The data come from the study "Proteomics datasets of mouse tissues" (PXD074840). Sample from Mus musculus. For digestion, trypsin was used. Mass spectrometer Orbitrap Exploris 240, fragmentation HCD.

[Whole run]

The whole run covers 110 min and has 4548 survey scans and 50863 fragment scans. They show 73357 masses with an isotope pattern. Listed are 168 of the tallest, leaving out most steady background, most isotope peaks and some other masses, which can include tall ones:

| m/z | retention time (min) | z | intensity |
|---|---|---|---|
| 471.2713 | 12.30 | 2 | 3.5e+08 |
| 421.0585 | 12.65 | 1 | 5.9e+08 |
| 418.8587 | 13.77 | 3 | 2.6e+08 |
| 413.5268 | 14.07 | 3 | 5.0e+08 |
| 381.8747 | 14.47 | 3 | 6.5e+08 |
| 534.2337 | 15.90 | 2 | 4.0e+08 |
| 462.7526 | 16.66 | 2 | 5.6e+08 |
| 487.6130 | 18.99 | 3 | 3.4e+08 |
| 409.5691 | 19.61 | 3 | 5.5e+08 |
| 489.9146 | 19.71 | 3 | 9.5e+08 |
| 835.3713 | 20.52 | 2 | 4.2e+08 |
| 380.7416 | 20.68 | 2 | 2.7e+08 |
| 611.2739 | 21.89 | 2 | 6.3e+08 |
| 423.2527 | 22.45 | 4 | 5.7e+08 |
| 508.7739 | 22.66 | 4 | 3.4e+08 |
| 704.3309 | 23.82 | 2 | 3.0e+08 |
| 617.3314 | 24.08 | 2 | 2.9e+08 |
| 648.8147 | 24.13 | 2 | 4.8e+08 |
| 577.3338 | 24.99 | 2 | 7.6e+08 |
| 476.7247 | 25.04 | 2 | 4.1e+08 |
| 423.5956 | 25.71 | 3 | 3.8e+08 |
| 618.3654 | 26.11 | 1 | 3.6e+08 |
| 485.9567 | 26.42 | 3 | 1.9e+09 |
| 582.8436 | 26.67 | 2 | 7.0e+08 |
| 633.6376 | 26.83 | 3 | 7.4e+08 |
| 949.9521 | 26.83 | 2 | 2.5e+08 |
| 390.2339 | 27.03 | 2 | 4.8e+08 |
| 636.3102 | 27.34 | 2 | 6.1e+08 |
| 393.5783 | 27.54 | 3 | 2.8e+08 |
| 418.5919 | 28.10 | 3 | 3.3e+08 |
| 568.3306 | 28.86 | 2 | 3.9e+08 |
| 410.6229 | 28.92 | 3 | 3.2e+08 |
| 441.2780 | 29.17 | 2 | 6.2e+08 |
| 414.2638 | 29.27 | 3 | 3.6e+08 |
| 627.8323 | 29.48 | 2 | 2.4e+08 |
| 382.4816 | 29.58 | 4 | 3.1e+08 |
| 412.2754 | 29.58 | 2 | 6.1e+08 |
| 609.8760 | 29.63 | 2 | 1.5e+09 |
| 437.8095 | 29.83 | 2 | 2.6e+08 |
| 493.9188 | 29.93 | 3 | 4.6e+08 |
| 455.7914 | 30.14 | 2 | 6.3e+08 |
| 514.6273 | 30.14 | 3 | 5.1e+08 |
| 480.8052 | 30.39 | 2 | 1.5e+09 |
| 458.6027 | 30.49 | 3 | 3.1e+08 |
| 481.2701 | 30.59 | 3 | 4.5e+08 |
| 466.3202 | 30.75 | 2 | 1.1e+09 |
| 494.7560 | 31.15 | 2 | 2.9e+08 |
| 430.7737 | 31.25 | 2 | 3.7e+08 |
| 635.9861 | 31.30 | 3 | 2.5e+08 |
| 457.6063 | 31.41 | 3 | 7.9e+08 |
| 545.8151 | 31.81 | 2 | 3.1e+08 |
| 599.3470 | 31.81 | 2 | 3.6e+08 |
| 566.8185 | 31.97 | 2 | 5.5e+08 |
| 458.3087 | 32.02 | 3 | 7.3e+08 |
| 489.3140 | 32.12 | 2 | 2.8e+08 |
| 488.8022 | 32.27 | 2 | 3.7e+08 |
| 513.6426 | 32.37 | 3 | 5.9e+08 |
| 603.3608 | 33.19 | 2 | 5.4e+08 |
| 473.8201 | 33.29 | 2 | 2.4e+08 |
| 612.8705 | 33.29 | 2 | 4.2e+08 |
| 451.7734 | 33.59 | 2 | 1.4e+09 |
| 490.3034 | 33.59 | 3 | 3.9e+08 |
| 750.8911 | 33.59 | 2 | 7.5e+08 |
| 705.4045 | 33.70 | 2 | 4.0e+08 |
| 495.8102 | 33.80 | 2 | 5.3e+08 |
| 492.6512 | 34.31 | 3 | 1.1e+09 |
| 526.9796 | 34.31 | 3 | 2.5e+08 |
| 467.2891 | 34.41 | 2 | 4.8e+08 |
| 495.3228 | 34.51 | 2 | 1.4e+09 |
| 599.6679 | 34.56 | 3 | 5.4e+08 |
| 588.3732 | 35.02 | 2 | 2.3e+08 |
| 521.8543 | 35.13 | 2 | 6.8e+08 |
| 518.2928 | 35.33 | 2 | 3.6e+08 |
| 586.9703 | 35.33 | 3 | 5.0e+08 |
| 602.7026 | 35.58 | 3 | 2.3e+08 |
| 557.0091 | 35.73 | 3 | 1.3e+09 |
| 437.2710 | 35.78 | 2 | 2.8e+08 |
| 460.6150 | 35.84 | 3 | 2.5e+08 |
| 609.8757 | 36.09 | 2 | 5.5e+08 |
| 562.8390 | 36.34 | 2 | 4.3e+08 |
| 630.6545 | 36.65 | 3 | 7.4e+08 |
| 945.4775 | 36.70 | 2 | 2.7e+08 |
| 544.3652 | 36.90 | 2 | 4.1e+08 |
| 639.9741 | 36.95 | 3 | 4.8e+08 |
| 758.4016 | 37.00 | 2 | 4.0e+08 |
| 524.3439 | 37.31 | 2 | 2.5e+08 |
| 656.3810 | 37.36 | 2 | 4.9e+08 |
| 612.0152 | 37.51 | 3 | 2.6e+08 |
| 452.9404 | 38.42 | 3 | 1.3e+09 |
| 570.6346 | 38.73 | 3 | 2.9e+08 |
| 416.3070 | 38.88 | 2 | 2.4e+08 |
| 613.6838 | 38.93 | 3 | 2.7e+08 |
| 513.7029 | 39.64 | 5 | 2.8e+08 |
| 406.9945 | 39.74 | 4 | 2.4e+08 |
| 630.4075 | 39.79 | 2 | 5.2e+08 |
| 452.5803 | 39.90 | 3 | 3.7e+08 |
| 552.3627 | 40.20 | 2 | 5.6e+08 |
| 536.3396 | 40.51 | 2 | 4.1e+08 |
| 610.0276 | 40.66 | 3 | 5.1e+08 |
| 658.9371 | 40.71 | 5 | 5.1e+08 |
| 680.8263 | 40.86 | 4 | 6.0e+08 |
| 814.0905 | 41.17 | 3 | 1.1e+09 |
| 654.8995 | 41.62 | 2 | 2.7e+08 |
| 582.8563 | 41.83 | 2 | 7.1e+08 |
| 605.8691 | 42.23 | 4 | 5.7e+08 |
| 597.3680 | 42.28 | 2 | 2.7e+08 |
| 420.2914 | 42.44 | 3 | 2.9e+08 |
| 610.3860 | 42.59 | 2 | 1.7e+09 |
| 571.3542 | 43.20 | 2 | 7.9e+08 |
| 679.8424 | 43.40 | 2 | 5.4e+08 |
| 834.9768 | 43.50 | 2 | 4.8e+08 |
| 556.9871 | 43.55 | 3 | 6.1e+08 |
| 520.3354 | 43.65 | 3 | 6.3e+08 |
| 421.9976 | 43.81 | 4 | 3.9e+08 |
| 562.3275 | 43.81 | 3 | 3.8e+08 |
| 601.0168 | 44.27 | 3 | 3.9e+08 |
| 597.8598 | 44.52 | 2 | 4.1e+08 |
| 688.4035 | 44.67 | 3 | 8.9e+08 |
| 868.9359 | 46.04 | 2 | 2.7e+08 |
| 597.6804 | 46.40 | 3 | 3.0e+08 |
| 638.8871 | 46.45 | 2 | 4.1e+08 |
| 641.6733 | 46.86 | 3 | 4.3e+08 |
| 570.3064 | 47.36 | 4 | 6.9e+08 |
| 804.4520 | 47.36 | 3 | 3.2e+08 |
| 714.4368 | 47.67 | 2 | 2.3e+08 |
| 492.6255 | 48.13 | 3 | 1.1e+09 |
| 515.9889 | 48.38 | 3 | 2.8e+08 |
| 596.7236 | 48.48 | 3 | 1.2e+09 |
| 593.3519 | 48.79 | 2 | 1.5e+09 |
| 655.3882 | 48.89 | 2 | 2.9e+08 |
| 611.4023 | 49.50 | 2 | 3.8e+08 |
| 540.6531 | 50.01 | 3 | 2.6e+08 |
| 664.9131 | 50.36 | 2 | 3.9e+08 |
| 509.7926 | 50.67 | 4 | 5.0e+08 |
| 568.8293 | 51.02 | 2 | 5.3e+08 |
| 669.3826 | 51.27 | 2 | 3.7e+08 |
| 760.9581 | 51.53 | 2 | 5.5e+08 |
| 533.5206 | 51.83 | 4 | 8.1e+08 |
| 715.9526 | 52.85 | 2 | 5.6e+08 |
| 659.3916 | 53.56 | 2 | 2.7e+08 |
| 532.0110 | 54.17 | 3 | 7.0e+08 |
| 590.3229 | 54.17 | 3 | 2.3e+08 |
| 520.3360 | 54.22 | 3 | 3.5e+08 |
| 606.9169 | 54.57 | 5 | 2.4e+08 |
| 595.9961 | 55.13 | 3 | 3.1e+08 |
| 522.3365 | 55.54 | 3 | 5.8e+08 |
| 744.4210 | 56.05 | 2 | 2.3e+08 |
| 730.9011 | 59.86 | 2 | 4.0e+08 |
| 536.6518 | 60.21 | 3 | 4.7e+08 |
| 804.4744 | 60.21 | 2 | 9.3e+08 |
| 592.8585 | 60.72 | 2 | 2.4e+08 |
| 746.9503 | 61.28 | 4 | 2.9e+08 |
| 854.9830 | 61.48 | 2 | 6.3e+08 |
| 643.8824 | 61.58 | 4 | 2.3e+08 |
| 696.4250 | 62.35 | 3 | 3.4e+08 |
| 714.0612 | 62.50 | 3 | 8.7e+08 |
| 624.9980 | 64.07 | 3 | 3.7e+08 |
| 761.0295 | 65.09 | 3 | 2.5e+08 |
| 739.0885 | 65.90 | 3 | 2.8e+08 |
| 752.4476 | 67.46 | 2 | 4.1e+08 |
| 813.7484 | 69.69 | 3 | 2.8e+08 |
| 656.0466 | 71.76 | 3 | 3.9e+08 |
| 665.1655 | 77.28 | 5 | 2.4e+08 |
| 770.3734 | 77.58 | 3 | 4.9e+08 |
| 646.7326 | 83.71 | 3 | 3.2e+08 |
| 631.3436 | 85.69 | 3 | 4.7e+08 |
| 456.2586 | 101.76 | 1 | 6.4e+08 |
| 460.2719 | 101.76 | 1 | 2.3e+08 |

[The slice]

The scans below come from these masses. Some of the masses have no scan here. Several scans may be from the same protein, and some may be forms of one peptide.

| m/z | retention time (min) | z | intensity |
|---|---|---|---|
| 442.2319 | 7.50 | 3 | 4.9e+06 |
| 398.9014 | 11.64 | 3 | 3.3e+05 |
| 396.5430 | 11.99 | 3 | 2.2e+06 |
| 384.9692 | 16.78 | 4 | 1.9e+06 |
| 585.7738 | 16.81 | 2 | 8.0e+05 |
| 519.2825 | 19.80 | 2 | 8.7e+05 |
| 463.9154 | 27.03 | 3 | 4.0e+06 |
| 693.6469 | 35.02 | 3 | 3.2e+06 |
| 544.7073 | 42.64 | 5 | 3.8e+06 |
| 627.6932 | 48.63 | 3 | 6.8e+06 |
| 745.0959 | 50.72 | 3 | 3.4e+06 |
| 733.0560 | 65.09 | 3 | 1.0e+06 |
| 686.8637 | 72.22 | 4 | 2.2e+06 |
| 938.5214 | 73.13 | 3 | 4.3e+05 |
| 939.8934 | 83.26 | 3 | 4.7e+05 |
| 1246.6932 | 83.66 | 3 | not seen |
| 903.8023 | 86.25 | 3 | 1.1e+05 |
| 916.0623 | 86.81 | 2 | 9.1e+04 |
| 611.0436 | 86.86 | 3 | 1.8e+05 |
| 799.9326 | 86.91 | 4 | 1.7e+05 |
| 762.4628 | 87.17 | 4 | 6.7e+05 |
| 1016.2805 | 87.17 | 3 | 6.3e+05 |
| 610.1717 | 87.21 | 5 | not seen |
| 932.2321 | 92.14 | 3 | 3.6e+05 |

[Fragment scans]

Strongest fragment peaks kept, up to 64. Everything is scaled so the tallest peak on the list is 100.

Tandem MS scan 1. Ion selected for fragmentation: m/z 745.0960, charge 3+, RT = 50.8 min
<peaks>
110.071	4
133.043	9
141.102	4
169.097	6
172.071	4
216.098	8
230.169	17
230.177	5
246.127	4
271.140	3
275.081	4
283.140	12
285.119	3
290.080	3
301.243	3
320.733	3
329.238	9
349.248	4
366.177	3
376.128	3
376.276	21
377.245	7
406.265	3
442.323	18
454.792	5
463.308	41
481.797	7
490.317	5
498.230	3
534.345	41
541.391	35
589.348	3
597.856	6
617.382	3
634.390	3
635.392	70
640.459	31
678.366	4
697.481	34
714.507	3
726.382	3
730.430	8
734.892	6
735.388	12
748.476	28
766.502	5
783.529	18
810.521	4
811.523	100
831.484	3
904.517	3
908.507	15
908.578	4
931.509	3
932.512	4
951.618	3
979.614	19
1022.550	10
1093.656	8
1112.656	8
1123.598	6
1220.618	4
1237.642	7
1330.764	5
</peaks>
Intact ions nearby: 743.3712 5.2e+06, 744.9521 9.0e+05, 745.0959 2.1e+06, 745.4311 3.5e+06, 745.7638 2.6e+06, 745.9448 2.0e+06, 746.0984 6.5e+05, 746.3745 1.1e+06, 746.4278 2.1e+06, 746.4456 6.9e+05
Explained peaks: nothing assigned
Rank 1: unknown

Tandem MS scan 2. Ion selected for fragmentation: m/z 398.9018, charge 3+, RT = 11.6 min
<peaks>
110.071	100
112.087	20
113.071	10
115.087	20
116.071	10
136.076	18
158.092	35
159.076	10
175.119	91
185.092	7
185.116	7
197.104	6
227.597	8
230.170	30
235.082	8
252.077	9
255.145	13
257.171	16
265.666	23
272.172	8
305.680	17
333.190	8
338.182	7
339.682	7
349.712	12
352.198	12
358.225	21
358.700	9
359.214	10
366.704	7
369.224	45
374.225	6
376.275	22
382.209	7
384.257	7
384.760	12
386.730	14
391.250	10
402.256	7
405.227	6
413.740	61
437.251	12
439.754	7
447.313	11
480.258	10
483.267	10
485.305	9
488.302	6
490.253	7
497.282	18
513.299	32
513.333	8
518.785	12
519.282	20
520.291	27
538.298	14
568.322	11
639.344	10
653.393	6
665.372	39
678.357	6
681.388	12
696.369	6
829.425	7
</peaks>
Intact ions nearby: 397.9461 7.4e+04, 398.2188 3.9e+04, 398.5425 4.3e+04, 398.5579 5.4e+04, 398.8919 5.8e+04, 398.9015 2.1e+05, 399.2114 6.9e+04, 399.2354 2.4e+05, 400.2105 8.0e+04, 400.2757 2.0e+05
Explained peaks: 175.119: y1 +R; 272.172: y2 +P; 369.224: y3 +P; 185.116: y3^2; 497.282: y4 +Q; 568.322: y5 +A; 665.372: y6 +P; 333.190: y6^2; 439.754: y8^2 +GR; 374.225: b2 +[TMT6plex]-SG; 265.666: b3^2 +R; 349.712: b5^2 +PA; 413.740: b6^2 +Q; 158.092: y1-NH3; 255.145: y2-NH3; 352.198: y3-NH3; 480.258: y4-NH3; 513.299: b3-NH3; 305.680: b4-NH3^2; 681.388: b5-NH3; 405.227: b6-NH3^2; 112.087: imm(R-NH3); 230.170: whole tag
Rank 1: [TMT6plex]-SGRPAQPPR
Confidence: 99%
Protein: Glycosylated lysosomal membrane protein (Glmp, Q9JHJ3)

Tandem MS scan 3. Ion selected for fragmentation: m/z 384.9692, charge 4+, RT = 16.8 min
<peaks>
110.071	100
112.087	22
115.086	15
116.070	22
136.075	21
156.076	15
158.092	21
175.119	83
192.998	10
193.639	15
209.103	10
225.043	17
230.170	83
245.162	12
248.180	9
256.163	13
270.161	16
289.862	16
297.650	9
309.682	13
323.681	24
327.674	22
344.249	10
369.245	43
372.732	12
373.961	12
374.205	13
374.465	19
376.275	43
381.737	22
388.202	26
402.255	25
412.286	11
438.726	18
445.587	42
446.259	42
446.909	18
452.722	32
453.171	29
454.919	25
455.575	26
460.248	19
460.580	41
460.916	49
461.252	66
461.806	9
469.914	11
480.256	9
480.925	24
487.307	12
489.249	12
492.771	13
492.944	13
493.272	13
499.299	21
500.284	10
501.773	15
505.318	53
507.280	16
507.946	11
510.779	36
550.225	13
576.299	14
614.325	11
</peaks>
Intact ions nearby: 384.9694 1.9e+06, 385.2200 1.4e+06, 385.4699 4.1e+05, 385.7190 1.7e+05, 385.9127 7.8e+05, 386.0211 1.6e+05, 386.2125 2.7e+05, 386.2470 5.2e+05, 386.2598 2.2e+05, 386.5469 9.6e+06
Explained peaks: 175.119: y1 +R; 381.737: y4^2 +ETK[TMT6plex]; 446.259: y5^2 +E; 510.779: y6^2 +E; 576.299: y7^2 +M; 193.639: b1^2 +[TMT6plex]-R; 323.681: b3^2 +ME; 388.202: b4^2 +E; 452.722: b5^2 +E; 454.919: b7^3 +TK[TMT6plex]; 158.092: y1-NH3; 372.732: y4-H2O^2; 501.773: y6-H2O^2; 499.299: b2-H2O; 500.284: b2-NH3; 112.087: imm(R-NH3); 230.170: whole tag
Rank 1: [TMT6plex]-RMEEETK[TMT6plex]R
Confidence: 99%
Protein: Phosphatidylinositol transfer protein alpha isoform (Pitpna, P53810)

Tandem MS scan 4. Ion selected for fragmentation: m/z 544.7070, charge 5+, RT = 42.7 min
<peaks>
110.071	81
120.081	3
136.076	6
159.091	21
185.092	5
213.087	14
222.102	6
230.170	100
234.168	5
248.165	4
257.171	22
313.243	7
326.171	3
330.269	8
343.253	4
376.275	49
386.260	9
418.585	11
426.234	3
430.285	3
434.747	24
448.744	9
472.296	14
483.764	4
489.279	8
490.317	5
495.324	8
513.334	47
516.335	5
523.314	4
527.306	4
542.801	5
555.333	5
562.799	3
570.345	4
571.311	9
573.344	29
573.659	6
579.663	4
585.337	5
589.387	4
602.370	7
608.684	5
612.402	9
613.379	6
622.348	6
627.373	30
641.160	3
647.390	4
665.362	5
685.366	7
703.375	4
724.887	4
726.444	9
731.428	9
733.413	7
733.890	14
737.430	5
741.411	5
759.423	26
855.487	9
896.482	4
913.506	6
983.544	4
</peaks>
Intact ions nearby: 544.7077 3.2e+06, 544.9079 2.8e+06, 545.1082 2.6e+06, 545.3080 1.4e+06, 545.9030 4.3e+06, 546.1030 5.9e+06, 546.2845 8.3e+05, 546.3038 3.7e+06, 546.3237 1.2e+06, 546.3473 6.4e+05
Explained peaks: 376.275: y1 +K[TMT6plex]; 513.334: y2 +H; 257.171: y2^2; 612.402: y3 +V; 726.444: y4 +N; 855.487: y5 +E; 983.544: y6 +Q; 542.801: y7^2 +T; 571.311: y8^2 +G; 685.366: y10^2 +DL; 733.890: y11^2 +P; 608.684: y12^3 +K[TMT6plex]; 343.253: b1 +[TMT6plex]-I; 472.296: b2 +E; 573.344: b3 +T; 759.423: b4 +W; 896.482: b5 +H; 448.744: b5^2; 627.373: b6^2 +K[TMT6plex]; 418.585: b6^3; 733.413: b8^2 +PD; 489.279: b8^3; 579.663: b11^3 +LGT; 622.348: b12^3 +Q; 665.362: b13^3 +E; 703.375: b14^3 +N; 495.324: y2-H2O; 483.764: y6-NH3^2; 562.799: y8-NH3^2; 555.333: b3-H2O; 741.411: b4-H2O; 731.428: a4; 185.092: int. PD-CO; 213.087: int. PD; 326.171: int. PDL; 570.345: int. K[TMT6plex]PD; 110.071: imm(H); 159.091: imm(W); 230.170: whole tag
Rank 1: [TMT6plex]-IETWHK[TMT6plex]PDLGTQENVHK[TMT6plex]
Confidence: 99%
Protein: Phosphatidylinositol transfer protein alpha isoform (Pitpna, P53810)

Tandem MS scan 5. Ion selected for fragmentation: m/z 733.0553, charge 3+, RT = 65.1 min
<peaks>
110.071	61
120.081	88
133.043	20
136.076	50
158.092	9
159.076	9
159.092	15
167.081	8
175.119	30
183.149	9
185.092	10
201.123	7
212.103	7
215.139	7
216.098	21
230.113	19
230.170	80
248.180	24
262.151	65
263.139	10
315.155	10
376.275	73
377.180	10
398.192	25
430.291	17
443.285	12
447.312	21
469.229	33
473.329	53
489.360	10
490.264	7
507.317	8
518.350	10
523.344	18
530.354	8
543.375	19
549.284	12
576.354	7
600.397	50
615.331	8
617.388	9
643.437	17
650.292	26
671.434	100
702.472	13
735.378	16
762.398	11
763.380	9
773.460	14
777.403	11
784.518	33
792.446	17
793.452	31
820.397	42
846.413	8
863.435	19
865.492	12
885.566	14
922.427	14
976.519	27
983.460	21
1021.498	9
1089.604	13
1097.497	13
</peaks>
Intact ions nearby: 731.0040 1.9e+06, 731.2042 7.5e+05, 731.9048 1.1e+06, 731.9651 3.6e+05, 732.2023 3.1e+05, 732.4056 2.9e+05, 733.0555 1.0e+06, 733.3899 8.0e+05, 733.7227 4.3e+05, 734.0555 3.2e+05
Explained peaks: 175.119: y1 +R; 262.151: y2 +S; 377.180: y3 +D; 490.264: y4 +L; 650.292: y5 +C[Carbamidomethyl]; 763.380: y6 +I; 820.397: y7 +G; 983.460: y8 +Y; 1097.497: y9 +N; 430.291: b2 +[TMT6plex]-SI; 543.375: b3 +I; 600.397: b4 +G; 671.434: b5 +A; 784.518: b6 +I; 885.566: b7 +T; 158.092: y1-NH3; 643.437: a5; 133.043: imm(C(cam)); 136.076: imm(Y); 230.170: whole tag
Rank 1: [TMT6plex]-SIIGAITNTNYGIC[Carbamidomethyl]LDSR
Confidence: 99%
Protein: Colipase (Clps, Q9CQC2)

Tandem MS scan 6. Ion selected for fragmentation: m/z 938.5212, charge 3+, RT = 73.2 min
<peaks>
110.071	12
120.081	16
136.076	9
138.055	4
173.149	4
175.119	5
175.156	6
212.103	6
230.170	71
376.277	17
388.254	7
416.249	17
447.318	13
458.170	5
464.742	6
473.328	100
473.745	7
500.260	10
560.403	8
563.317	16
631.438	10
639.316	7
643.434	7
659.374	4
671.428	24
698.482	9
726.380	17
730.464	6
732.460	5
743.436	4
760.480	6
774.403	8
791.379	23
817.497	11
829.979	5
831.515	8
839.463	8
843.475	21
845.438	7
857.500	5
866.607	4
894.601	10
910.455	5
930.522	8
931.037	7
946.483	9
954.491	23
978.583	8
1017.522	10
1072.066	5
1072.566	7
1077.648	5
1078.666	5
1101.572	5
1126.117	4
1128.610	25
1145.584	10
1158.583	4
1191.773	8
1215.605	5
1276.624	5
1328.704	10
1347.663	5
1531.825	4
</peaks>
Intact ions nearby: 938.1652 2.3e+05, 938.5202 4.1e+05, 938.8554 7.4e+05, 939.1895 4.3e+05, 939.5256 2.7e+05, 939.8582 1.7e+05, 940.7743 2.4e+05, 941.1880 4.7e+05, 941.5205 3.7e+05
Explained peaks: 376.277: y1 +K[TMT6plex]; 473.328: y2 +P; 671.428: y4 +PT; 1128.610: y9; 743.436: y10^2 +K[TMT6plex]; 1126.117: y17^2; 416.249: b1 +[TMT6plex]-W; 563.317: b2 +F; 726.380: b3 +Y; 839.463: b4 +I; 954.491: b5 +D; 1158.583: b7 +FG; 1215.605: b8 +G; 843.475: b10^2 +LK[TMT6plex]; 1072.066: b15^2; 388.254: a1; 120.081: imm(F); 136.076: imm(Y); 230.170: whole tag; 1072.566: b15^2 isotope
Rank 1: [TMT6plex]-WFYIDFGGLK[TMT6plex]PSGSEPTPK[TMT6plex]
Confidence: 99%
Protein: Electrogenic aspartate/glutamate antiporter SLC25A12, mitochondrial (Slc25a12, Q8BH59)

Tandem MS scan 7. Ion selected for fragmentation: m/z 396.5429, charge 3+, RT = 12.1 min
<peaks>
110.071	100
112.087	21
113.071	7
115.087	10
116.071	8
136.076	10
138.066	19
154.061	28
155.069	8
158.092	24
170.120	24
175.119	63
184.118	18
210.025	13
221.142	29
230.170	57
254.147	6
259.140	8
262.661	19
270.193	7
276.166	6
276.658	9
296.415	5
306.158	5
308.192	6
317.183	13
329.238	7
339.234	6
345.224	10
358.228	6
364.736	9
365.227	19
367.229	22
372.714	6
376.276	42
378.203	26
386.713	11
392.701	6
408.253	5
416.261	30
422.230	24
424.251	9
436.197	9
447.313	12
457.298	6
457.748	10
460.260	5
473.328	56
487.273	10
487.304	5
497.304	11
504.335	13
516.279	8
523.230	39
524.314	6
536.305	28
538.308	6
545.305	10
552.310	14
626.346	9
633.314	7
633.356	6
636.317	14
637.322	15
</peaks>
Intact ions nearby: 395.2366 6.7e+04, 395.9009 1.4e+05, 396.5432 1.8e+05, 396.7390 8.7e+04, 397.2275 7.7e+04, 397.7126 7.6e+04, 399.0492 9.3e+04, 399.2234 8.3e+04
Explained peaks: 175.119: y1 +R; 276.166: y2 +T; 436.197: y3 +C[Carbamidomethyl]; 523.230: y4 +S; 636.317: y5 +L; 367.229: b1 +[TMT6plex]-H; 184.118: b1^2; 424.251: b2 +G; 552.310: b3 +Q; 276.658: b3^2; 158.092: y1-NH3; 259.140: y2-NH3; 339.234: a1; 524.314: a3; 110.071: imm(H); 112.087: imm(R-NH3); 230.170: whole tag
Rank 1: [TMT6plex]-HGQLSC[Carbamidomethyl]TR
Confidence: 99%
Protein: Serine peptidase inhibitor, Kazal type 5 (Spink5, Q148R4)

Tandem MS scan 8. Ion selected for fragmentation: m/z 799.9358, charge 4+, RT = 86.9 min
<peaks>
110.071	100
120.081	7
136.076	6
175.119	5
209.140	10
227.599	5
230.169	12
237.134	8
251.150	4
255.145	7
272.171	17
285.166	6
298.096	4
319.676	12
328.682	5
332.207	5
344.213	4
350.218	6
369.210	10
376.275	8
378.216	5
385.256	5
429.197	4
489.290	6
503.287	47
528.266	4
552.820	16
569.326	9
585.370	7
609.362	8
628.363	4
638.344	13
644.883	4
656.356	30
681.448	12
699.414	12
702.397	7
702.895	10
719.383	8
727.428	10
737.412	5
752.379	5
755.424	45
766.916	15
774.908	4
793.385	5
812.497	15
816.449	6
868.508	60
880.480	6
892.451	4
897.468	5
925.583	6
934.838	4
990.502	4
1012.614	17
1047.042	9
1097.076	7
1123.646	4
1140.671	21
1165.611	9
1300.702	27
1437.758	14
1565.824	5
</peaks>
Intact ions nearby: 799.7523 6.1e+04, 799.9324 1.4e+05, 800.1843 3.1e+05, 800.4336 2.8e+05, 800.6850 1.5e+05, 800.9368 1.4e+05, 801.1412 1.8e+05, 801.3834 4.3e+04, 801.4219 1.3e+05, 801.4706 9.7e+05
Explained peaks: 175.119: y1 +R; 272.171: y2 +P; 385.256: y3 +L; 585.370: y5 +SL; 699.414: y6 +N; 812.497: y7 +L; 925.583: y8 +I; 1012.614: y9 +S; 1140.671: y10 +Q; 1300.702: y11 +C[Carbamidomethyl]; 1437.758: y12 +H; 719.383: y12^2; 1565.824: y13 +Q; 897.468: y15^2 +EV; 990.502: y17^2 +AD; 1047.042: y18^2 +L; 344.213: b2 +[TMT6plex]-GG; 569.326: b4 +PQ; 656.356: b5 +S; 755.424: b6 +V; 868.508: b7 +I; 503.287: b8^2 +H; 552.820: b9^2 +V; 609.362: b10^2 +L; 644.883: b11^2 +A; 702.397: b12^2 +D; 766.916: b13^2 +E; 816.449: b14^2 +V; 880.480: b15^2 +Q; 255.145: y2-NH3; 1123.646: y10-NH3; 774.908: y13-NH3^2; 638.344: b5-H2O; 737.412: b6-H2O; 628.363: a5; 727.428: a6; 209.140: int. HV-CO; 237.134: int. HV; 251.150: int. IH; 298.096: int. HC[Carbamidomethyl]; 350.218: int. VIH; 429.197: int. LADE; 110.071: imm(H); 230.169: whole tag; 702.895: b12^2 isotope
Rank 1: [TMT6plex]-GGPQSVIHVLADEVQHC[Carbamidomethyl]QSILNSLLPR
Confidence: 99%
Protein: Phosphorylase b kinase regulatory subunit alpha, skeletal muscle isoform (Phka1, P18826)

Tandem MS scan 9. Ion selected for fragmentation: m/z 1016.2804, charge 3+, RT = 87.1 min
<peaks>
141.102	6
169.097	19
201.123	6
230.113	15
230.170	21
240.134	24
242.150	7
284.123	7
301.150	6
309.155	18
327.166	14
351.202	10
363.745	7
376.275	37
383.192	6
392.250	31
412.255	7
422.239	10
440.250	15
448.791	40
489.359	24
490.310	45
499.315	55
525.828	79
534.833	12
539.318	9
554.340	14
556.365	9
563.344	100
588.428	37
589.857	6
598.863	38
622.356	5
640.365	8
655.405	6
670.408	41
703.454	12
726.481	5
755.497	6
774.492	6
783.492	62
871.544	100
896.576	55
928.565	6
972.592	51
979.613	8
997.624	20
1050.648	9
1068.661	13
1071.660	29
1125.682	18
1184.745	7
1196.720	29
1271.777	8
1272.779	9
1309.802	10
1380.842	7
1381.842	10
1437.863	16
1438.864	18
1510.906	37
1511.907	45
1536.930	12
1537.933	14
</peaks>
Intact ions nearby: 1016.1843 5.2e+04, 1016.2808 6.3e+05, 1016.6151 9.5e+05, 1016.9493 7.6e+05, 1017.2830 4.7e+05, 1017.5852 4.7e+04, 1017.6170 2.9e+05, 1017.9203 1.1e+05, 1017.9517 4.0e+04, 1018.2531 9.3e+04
Explained peaks: 376.275: y1 +K[TMT6plex]; 489.359: y2 +I; 588.428: y3 +V; 703.454: y4 +D; 774.492: y5 +A; 871.544: y6 +P; 972.592: y7 +T; 1071.660: y8 +V; 1184.745: y9 +L; 1271.777: y10 +S; 1510.906: y13 +PAA; 556.365: b4; 670.408: b5 +N; 783.492: b6 +L; 896.576: b7 +L; 997.624: b8 +T; 1068.661: b9 +A; 1125.682: b10 +G; 1196.720: b11 +A; 1309.802: b12 +L; 1380.842: b13 +A; 1437.863: b14 +G; 1536.930: b15 +V; 979.613: b8-H2O; 1050.648: b9-H2O; 755.497: a6; 141.102: int. PA-CO; 169.097: int. PA; 201.123: int. SL; 230.113: int. TAG; 240.134: int. PAA; 242.150: int. GAL; 284.123: int. PAD; 301.150: int. TAGA; 327.166: int. PAAS; 383.192: int. PADV; 440.250: int. PAASL; 539.318: int. PAASLV; 230.170: whole tag; 1272.779: y10 isotope; 1381.842: b13 isotope; 1438.864: b14 isotope; 1511.907: y13 isotope; 1537.933: b15 isotope
Rank 1: [TMT6plex]-VGGINLLTAGALAGVPAASLVTPADVIK[TMT6plex]
Confidence: 99%
Protein: Electrogenic aspartate/glutamate antiporter SLC25A12, mitochondrial (Slc25a12, Q8BH59)

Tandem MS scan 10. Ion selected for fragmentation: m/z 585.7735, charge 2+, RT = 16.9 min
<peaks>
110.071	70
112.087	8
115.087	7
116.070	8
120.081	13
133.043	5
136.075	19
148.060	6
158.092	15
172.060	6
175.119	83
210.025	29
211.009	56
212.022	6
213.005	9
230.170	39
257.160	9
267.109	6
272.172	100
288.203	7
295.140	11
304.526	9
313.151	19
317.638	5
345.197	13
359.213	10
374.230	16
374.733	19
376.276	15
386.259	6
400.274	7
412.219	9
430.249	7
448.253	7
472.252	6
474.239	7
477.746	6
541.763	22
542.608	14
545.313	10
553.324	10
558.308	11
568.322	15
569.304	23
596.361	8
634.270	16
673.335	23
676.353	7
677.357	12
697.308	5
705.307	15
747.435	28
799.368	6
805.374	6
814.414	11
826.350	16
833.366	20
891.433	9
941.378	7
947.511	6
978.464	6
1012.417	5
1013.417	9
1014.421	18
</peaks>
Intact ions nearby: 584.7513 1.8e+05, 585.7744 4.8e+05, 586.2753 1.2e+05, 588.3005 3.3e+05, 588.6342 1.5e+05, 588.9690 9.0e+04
Explained peaks: 175.119: y1 +R; 697.308: y5; 826.350: y6 +E; 345.197: b1 +[TMT6plex]-D; 474.239: b2 +E; 634.270: b3 +C[Carbamidomethyl]; 705.307: b4 +A; 833.366: b5 +Q; 158.092: y1-NH3; 805.374: a5; 112.087: imm(R-NH3); 133.043: imm(C(cam)); 136.075: imm(Y); 230.170: whole tag
Rank 1: [TMT6plex]-DEC[Carbamidomethyl]AQYR
Confidence: 99%
Protein: Serine peptidase inhibitor, Kazal type 5 (Spink5, Q148R4)

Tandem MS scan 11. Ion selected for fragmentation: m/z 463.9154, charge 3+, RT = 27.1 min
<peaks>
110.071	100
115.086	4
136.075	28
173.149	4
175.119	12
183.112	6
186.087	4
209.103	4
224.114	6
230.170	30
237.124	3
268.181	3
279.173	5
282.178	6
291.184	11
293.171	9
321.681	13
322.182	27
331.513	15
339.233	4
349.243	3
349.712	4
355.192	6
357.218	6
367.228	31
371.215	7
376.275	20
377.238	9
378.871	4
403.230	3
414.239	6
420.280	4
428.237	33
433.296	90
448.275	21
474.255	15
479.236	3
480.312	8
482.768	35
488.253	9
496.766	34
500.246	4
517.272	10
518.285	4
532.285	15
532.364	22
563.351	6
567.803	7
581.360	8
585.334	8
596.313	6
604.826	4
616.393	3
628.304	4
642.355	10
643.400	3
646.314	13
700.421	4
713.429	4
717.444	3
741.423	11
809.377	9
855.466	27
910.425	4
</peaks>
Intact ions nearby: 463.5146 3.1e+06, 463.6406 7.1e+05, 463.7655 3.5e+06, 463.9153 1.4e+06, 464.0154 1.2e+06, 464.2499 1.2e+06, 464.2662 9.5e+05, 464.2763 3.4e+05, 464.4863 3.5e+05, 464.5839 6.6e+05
Explained peaks: 175.119: y1 +R; 403.230: y3 +VE; 517.272: y4 +N; 646.314: y5 +E; 809.377: y6 +Y; 910.425: y7 +T; 367.228: b1 +[TMT6plex]-H; 480.312: b2 +L; 581.360: b3 +T; 291.184: b3^2; 500.246: y4-NH3; 628.304: y5-H2O; 563.351: b3-H2O; 282.178: b3-H2O^2; 339.233: a1; 110.071: imm(H); 136.075: imm(Y); 230.170: whole tag
Rank 1: [TMT6plex]-HLTYENVER
Confidence: 99%
Protein: Ras-related protein Rab-11B (Rab11b, P46638) (or a close relative)
Apparently also in the isolation window: [TMT6plex]-FAHGVNHAAGQVGK[TMT6plex], 4+, precursor 463.51. Ions: 376.275: y1; 433.296: y2; 448.275: b2; 532.364: y3; 585.334: b3; 642.355: b4; 717.444: y5; 741.423: b5; 855.466: b6

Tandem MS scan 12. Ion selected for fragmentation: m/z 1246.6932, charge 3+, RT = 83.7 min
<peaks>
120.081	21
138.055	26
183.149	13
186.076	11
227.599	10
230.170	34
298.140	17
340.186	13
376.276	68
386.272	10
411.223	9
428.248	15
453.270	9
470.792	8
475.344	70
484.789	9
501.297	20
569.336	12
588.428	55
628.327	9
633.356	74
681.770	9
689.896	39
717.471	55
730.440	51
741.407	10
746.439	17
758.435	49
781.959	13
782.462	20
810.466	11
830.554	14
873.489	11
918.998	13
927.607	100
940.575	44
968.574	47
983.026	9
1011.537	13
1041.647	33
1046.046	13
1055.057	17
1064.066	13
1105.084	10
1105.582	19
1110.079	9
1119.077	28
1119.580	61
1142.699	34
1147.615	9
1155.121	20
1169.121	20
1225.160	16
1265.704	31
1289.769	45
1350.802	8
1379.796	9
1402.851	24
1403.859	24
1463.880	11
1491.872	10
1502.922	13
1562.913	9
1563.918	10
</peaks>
Explained peaks: 376.276: y1 +K[TMT6plex]; 475.344: y2 +V; 588.428: y3 +I; 717.471: y4 +E; 830.554: y5 +L; 927.607: y6 +P; 1041.647: y7 +N; 1142.699: y8 +T; 1289.769: y9 +F; 1402.851: y10 +I; 386.272: b1 +[TMT6plex]-R; 501.297: b2 +D; 758.435: b5 +GSI; 428.248: b6^2 +P; 968.574: b7 +L; 484.789: b7^2; 1265.704: b10 +PAE; 633.356: b10^2; 689.896: b11^2 +I; 1491.872: b12 +L; 746.439: b12^2; 1562.913: b13 +A; 781.959: b13^2; 810.466: b14^2 +G; 918.998: b16^2 +GC[Carbamidomethyl]; 983.026: b18^2 +AG; 1011.537: b19^2 +G; 1055.057: b20^2 +S; 1119.077: b21^2 +Q; 1225.160: b23^2 +VI; 628.327: b4-NH3; 741.407: b5-NH3; 1046.046: b20-H2O^2; 1110.079: b21-H2O^2; 730.440: a5; 940.575: a7; 1463.880: a12; 298.140: int. PAE; 340.186: int. PLE; 411.223: int. LPAE; 453.270: int. PLEI; 120.081: imm(F); 230.170: whole tag; 782.462: b13^2 isotope; 1119.580: b21^2 isotope; 1403.859: y10 isotope; 1563.918: b13 isotope
Rank 1: [TMT6plex]-RDGSIPLPAEILAGGC[Carbamidomethyl]AGGSQVIFTNPLEIVK[TMT6plex]
Confidence: 99%
Protein: Electrogenic aspartate/glutamate antiporter SLC25A12, mitochondrial (Slc25a12, Q8BH59)

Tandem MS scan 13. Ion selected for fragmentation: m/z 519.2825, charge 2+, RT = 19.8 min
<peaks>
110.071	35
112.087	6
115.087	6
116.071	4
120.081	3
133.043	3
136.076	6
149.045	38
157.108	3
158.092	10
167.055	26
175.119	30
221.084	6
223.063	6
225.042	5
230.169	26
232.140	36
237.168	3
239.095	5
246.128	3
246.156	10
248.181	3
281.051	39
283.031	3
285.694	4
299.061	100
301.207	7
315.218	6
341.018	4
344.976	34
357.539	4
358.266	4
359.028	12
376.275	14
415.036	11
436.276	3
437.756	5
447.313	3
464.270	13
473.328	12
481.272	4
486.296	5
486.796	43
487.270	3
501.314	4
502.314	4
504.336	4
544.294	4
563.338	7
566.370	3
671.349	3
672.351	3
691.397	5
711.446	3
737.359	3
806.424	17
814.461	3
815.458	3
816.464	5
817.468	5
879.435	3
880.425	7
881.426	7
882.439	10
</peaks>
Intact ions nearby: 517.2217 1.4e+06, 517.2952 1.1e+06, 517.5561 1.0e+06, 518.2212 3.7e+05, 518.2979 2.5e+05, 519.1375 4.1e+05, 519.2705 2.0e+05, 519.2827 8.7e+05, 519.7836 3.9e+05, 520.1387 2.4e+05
Explained peaks: 175.119: y1 +R; 232.140: y2 +G; 737.359: y6; 301.207: b1 +[TMT6plex]-A; 464.270: b2 +Y; 563.338: b3 +V; 691.397: b4 +Q; 806.424: b5 +D; 157.108: y1-H2O; 158.092: y1-NH3; 436.276: a2; 112.087: imm(R-NH3); 136.076: imm(Y); 230.169: whole tag
Rank 1: [TMT6plex]-AYVQDGR
Confidence: 98%
Protein: Serine peptidase inhibitor, Kazal type 5 (Spink5, Q148R4)

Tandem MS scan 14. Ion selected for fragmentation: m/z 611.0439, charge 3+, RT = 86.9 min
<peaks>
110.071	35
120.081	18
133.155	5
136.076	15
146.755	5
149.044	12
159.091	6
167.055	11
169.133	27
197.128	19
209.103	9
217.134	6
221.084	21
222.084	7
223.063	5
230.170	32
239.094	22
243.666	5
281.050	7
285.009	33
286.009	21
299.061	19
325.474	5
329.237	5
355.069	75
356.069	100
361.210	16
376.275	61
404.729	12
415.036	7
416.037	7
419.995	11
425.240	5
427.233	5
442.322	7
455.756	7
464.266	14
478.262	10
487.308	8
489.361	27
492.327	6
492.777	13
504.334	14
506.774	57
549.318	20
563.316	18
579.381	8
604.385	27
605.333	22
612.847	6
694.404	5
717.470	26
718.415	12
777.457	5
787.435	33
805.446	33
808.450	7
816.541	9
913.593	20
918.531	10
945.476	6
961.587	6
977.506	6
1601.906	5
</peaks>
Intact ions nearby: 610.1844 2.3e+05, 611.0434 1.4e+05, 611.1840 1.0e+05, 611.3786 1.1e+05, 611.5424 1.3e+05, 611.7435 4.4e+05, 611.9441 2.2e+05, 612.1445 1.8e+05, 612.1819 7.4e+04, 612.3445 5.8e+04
Explained peaks: 376.275: y1 +K[TMT6plex]; 489.361: y2 +I; 604.385: y3 +D; 717.470: y4 +L; 816.541: y5 +V; 913.593: y6 +P; 361.210: b1 +[TMT6plex]-M; 605.333: b3 +PF; 718.415: b4 +I; 805.446: b5 +S; 918.531: b6 +I; 787.435: b5-H2O; 777.457: a5; 425.240: int. PVLD; 120.081: imm(F); 230.170: whole tag
Rank 1: [TMT6plex]-MPFISIPVLDIK[TMT6plex]
Confidence: 99%
Protein: Reversion-inducing cysteine-rich protein with Kazal motifs (Reck, Q9Z0J1)
Apparently also in the isolation window: [TMT6plex]-VIHDNFGIVEGLMTTVHAITATQK[TMT6plex], 5+, precursor 611.54. Ions: 442.322: b2; 504.334: y2; 579.381: b3; 694.404: b4; 808.450: b5; 961.587: y7

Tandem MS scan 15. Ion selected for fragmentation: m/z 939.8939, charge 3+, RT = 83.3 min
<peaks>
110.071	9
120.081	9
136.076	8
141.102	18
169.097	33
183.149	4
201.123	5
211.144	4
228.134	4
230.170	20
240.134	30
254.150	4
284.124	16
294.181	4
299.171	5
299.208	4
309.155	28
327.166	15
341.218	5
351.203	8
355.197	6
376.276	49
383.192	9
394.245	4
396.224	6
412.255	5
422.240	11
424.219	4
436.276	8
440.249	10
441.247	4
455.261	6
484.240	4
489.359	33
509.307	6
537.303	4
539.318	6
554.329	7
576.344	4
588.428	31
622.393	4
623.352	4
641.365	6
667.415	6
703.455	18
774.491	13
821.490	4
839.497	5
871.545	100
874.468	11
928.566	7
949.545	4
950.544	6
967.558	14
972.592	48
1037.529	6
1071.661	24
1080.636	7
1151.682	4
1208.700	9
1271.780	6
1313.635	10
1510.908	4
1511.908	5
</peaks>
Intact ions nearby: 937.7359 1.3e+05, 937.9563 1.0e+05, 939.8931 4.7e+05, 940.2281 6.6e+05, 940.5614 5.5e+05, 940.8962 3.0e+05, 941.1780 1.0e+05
Against scan 9, this peptide measures about 229.16 Da lighter. The peaks in common include scan 9's y3, y4, y5, y6, y7, y8, y10 and y13. Moved by the same mass: that scan's b5 to 441.247, b6 to 554.329, b7 to 667.415, b9 to 839.497, b11 to 967.558.
Explained peaks: 376.276: y1 +K[TMT6plex]; 489.359: y2 +I; 588.428: y3 +V; 703.455: y4 +D; 774.491: y5 +A; 871.545: y6 +P; 436.276: y6^2; 972.592: y7 +T; 1071.661: y8 +V; 1271.780: y10 +SL; 1510.908: y13 +PAA; 441.247: b5; 554.329: b6 +L; 667.415: b7 +L; 839.497: b9 +TA; 967.558: b11 +GA; 1080.636: b12 +L; 1151.682: b13 +A; 1208.700: b14 +G; 424.219: b5-NH3; 537.303: b6-NH3; 821.490: b9-H2O; 949.545: b11-H2O; 141.102: int. PA-CO; 169.097: int. PA; 201.123: int. SL; 228.134: int. IN; 240.134: int. PAA; 254.150: int. GVP; 284.124: int. PAD; 327.166: int. PAAS; 341.218: int. INL; 383.192: int. PADV; 440.249: int. PAASL; 539.318: int. PAASLV; 230.170: whole tag; 1511.908: y13 isotope
Rank 1: VGGINLLTAGALAGVPAASLVTPADVIK[TMT6plex]
Confidence: 99%
Protein: Electrogenic aspartate/glutamate antiporter SLC25A12, mitochondrial (Slc25a12, Q8BH59)

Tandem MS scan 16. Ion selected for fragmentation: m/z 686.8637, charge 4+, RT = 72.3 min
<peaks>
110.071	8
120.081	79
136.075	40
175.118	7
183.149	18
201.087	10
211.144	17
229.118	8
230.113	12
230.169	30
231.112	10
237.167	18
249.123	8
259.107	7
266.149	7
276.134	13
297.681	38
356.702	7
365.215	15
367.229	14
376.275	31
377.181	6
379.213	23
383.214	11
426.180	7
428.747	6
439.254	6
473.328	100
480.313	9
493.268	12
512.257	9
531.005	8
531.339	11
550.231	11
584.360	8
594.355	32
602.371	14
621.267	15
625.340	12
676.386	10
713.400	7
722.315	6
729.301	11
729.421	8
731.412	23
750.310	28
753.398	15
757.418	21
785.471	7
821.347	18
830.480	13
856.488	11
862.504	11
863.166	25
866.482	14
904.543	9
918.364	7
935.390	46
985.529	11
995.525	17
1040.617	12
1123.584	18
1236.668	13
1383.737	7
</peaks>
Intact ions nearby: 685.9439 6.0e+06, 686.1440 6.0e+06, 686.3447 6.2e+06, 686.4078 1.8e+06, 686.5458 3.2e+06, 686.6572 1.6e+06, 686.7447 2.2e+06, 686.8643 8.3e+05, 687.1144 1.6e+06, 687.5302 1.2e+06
Explained peaks: 175.118: y1 +R; 383.214: y3 +HA; 512.257: y4 +E; 625.340: y5 +L; 753.398: y6 +Q; 866.482: y7 +L; 995.525: y8 +E; 1123.584: y9 +Q; 1236.668: y10 +L; 1383.737: y11 +F; 367.229: b1 +[TMT6plex]-H; 480.313: b2 +L; 594.355: b3 +N; 297.681: b3^2; 757.418: b4 +Y; 379.213: b4^2; 856.488: b5 +V; 428.747: b5^2; 985.529: b6 +E; 493.268: b6^2; 729.421: a4; 229.118: int. VE; 230.113: int. TQ; 231.112: int. FT-H2O; 249.123: int. FT; 276.134: int. QF; 377.181: int. NYV; 110.071: imm(H); 120.081: imm(F); 136.075: imm(Y); 230.169: whole tag
Rank 1: [TMT6plex]-HLNYVEFTQFLQELQLEHAR
Confidence: 99%
Protein: Electrogenic aspartate/glutamate antiporter SLC25A12, mitochondrial (Slc25a12, Q8BH59)

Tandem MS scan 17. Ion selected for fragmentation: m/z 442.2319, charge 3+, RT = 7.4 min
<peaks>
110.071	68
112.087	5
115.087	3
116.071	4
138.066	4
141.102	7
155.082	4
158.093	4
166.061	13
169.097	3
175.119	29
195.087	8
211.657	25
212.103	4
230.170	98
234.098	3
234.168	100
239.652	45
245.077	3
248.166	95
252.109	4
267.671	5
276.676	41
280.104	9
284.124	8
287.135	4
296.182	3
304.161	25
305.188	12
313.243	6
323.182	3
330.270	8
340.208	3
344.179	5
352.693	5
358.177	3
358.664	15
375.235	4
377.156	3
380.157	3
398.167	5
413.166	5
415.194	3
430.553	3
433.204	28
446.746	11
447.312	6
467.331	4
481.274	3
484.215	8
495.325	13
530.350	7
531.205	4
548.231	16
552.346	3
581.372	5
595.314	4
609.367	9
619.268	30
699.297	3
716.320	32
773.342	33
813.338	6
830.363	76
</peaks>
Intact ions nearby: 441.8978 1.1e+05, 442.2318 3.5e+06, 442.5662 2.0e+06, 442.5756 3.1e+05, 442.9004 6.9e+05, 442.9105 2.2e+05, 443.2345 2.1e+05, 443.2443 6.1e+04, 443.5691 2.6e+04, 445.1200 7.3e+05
Explained peaks: 175.119: y1 +R; 304.161: y2 +E; 433.204: y3 +E; 446.746: b6^2; 158.093: y1-NH3; 287.135: y2-NH3; 415.194: y3-H2O; 110.071: imm(H); 112.087: imm(R-NH3); 230.170: whole tag
Rank 1: [TMT6plex]-HPNSVQEER
Confidence: 90%
Protein: Nitric oxide synthase 1 (Nos1, Q9Z0J4)

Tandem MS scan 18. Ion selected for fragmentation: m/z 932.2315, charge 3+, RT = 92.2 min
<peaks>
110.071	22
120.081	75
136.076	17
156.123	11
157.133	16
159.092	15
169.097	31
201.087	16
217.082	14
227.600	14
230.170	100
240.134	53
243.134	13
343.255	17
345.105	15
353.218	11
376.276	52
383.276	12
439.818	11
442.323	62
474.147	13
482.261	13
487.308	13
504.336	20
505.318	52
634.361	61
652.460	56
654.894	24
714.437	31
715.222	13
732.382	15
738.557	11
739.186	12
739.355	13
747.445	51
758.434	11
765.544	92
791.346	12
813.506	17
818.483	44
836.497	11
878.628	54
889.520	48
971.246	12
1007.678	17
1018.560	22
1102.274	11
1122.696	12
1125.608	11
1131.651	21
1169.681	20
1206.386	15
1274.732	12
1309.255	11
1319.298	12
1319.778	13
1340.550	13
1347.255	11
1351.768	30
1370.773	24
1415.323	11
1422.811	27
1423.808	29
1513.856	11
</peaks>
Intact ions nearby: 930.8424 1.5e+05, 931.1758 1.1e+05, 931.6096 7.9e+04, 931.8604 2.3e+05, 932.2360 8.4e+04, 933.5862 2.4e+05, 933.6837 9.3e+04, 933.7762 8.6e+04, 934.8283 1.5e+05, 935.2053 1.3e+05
Explained peaks: 376.276: y1 +K[TMT6plex]; 504.336: y3 +GA; 487.308: b3 +[TMT6plex]-VSA; 714.437: b5 +LN; 813.506: b6 +V; 1169.681: b9 +LQD; 120.081: imm(F); 136.076: imm(Y); 230.170: whole tag
Rank 1: [TMT6plex]-VSALNVLQDLGLFGLYK[TMT6plex]GAK[TMT6plex] as its M+1 isotope
Confidence: 70%
Protein: Electrogenic aspartate/glutamate antiporter SLC25A12, mitochondrial (Slc25a12, Q8BH59), if the peptide is right

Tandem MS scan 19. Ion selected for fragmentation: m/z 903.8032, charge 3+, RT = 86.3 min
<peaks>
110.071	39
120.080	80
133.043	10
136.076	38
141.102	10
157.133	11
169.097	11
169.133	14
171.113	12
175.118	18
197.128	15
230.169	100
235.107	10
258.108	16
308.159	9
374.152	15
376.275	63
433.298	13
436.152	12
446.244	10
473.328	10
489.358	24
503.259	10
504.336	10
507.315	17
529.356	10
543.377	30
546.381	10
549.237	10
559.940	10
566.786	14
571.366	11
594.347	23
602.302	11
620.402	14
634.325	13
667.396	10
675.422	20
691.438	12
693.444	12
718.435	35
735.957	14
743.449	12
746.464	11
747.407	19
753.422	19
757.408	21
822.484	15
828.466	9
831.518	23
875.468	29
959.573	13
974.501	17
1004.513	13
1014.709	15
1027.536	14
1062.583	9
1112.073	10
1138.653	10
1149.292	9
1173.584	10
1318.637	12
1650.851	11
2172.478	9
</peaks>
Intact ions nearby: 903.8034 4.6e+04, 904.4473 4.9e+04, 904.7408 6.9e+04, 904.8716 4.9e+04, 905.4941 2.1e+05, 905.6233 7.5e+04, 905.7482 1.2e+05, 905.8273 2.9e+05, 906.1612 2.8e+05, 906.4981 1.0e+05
Explained peaks: 376.275: y1 +K[TMT6plex]; 507.315: y2 +M; 594.347: y3 +S; 757.408: y4 +Y; 634.325: b4; 747.407: b5 +L; 875.468: b6 +Q; 1004.513: b7 +E; 1318.637: b10 +QAD; 136.076: imm(Y); 230.169: whole tag
Rank 1: [TMT6plex]-ETSSLQEQADILYMLYSMK[TMT6plex] as its M+1 isotope
Confidence: 98%
Protein: Phosphorylase b kinase regulatory subunit alpha, skeletal muscle isoform (Phka1, P18826)

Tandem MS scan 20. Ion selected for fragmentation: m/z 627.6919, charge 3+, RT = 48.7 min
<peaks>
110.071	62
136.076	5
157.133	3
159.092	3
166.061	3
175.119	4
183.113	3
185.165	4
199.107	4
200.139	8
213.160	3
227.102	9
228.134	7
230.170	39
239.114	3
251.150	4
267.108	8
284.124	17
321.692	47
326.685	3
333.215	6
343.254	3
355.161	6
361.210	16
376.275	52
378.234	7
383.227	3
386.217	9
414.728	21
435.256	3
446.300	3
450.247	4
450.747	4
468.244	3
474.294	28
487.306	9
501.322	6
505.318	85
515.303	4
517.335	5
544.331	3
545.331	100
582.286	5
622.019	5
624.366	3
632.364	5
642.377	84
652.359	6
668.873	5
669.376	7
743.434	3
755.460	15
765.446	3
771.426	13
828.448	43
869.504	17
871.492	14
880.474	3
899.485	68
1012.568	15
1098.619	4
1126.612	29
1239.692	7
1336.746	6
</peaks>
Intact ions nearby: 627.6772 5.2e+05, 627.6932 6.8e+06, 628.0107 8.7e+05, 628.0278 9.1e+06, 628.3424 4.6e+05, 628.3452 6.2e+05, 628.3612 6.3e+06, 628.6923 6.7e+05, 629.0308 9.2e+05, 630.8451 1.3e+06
Explained peaks: 376.275: y1 +K[TMT6plex]; 505.318: y2 +E; 321.692: y3^2 +H; 755.460: y4 +I; 378.234: y4^2; 869.504: y5 +N; 435.256: y5^2; 1336.746: y10; 668.873: y10^2; 361.210: b1 +[TMT6plex]-M; 474.294: b2 +L; 545.331: b3 +A; 771.426: b5 +PE; 828.448: b6 +G; 899.485: b7 +A; 1012.568: b8 +L; 1126.612: b9 +N; 1239.692: b10 +I; 487.306: y2-H2O; 624.366: y3-H2O; 333.215: a1; 446.300: a2; 517.335: a3; 743.434: a5; 871.492: a7; 1098.619: a9; 622.019: precursor-NH3^3; 199.107: int. PE-CO; 200.139: int. LN-CO; 227.102: int. PE; 228.134: int. LN; 239.114: int. HE-CO; 251.150: int. IH; 267.108: int. HE; 284.124: int. PEG; 355.161: int. APEG; 468.244: int. PEGAL; 582.286: int. PEGALN; 110.071: imm(H); 230.170: whole tag; 669.376: y10^2 isotope
Rank 1: [TMT6plex]-MLAPEGALNIHEK[TMT6plex]
Confidence: 99%
Protein: Phosphatidylinositol transfer protein alpha isoform (Pitpna, P53810)

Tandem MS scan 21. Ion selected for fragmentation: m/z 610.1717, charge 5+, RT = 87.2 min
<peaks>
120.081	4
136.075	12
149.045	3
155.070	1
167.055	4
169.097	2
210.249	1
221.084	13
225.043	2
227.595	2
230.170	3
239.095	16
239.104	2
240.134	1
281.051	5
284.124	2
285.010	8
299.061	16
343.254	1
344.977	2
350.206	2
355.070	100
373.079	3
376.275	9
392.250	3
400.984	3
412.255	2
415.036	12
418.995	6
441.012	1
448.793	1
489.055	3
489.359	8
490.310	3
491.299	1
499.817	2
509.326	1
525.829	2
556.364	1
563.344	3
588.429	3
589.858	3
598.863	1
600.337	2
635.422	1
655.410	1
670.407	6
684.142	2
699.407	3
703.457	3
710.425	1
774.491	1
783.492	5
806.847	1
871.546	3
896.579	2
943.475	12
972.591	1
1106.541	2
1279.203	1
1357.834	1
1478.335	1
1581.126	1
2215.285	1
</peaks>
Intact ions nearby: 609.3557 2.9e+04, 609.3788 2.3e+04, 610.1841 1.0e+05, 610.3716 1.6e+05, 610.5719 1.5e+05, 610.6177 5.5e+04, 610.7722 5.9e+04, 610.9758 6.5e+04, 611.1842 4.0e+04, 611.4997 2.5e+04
The same neutral mass as scan 9, at another charge and at about the same time. Recurring here: that scan's b7, y1, y2, y3, y4, y5, y6 and y7.
Explained peaks: 376.275: y1 +K[TMT6plex]; 489.359: y2 +I; 588.429: y3 +V; 703.457: y4 +D; 774.491: y5 +A; 871.546: y6 +P; 972.591: y7 +T; 556.364: b4; 670.407: b5 +N; 783.492: b6 +L; 896.579: b7 +L; 230.170: whole tag
Rank 1: [TMT6plex]-VGGINLLTAGALAGVPAASLVTPADVIK[TMT6plex]
Confidence: 90%
Protein: Electrogenic aspartate/glutamate antiporter SLC25A12, mitochondrial (Slc25a12, Q8BH59)

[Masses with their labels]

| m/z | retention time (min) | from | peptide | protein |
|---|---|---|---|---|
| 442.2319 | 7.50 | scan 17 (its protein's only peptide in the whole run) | [TMT6plex]-HPNSVQEER | Nos1 (rests on one peptide) |
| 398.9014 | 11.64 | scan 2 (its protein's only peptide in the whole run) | [TMT6plex]-SGRPAQPPR | Glmp (rests on one peptide) |
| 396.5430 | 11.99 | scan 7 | [TMT6plex]-HGQLSC[Carbamidomethyl]TR | Spink5 |
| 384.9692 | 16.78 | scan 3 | [TMT6plex]-RMEEETK[TMT6plex]R | Pitpna |
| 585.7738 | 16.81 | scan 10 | [TMT6plex]-DEC[Carbamidomethyl]AQYR | Spink5 |
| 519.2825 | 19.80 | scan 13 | [TMT6plex]-AYVQDGR | Spink5 |
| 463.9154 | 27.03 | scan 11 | [TMT6plex]-HLTYENVER | Rab11b (or a close relative) |
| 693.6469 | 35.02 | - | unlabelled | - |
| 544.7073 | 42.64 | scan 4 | [TMT6plex]-IETWHK[TMT6plex]PDLGTQENVHK[TMT6plex] | Pitpna |
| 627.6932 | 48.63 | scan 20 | [TMT6plex]-MLAPEGALNIHEK[TMT6plex] | Pitpna |
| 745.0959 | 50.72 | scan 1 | unlabelled | - |
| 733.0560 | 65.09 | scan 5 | [TMT6plex]-SIIGAITNTNYGIC[Carbamidomethyl]LDSR | Clps |
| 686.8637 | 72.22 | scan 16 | [TMT6plex]-HLNYVEFTQFLQELQLEHAR | Slc25a12 |
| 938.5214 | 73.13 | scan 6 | [TMT6plex]-WFYIDFGGLK[TMT6plex]PSGSEPTPK[TMT6plex] | Slc25a12 |
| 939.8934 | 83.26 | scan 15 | VGGINLLTAGALAGVPAASLVTPADVIK[TMT6plex] | Slc25a12 |
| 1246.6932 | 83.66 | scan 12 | [TMT6plex]-RDGSIPLPAEILAGGC[Carbamidomethyl]AGGSQVIFTNPLEIVK[TMT6plex] | Slc25a12 |
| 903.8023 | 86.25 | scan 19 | [TMT6plex]-ETSSLQEQADILYMLYSMK[TMT6plex] as its M+1 isotope | Phka1 |
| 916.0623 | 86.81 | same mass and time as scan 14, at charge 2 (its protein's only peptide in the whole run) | [TMT6plex]-MPFISIPVLDIK[TMT6plex] | Reck (rests on one peptide) |
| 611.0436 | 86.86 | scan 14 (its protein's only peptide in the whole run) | [TMT6plex]-MPFISIPVLDIK[TMT6plex] | Reck (rests on one peptide) |
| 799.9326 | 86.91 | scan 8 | [TMT6plex]-GGPQSVIHVLADEVQHC[Carbamidomethyl]QSILNSLLPR | Phka1 |
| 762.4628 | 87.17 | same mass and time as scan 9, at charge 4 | [TMT6plex]-VGGINLLTAGALAGVPAASLVTPADVIK[TMT6plex] | Slc25a12 |
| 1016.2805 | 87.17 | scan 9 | [TMT6plex]-VGGINLLTAGALAGVPAASLVTPADVIK[TMT6plex] | Slc25a12 |
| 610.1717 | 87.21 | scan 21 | [TMT6plex]-VGGINLLTAGALAGVPAASLVTPADVIK[TMT6plex] | Slc25a12 |
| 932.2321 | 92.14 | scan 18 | [TMT6plex]-VSALNVLQDLGLFGLYK[TMT6plex]GAK[TMT6plex] as its M+1 isotope (uncertain) | Slc25a12, if the peptide is right |

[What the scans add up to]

- Scans 3, 4 and 20: 3 peptides of Phosphatidylinositol transfer protein alpha isoform (Pitpna, P53810). These scans cover residues 75-87, 112-128 and 246-253 of its 271 residues.
- Scans 6, 9, 12, 15, 16 and 21: 4 peptides of Electrogenic aspartate/glutamate antiporter SLC25A12, mitochondrial (Slc25a12, Q8BH59). These scans cover residues 144-163, 420-451, 516-543 and 604-622 of its 677 residues. Scan 18 may belong here too.
- Scans 7, 10 and 13: 3 peptides of Serine peptidase inhibitor, Kazal type 5 (Spink5, Q148R4). These scans cover residues 167-173, 632-638 and 643-650 of its 1017 residues.
- Scans 8 and 19: 2 peptides of Phosphorylase b kinase regulatory subunit alpha, skeletal muscle isoform (Phka1, P18826). These scans cover residues 222-248 and 773-791 of its 1241 residues.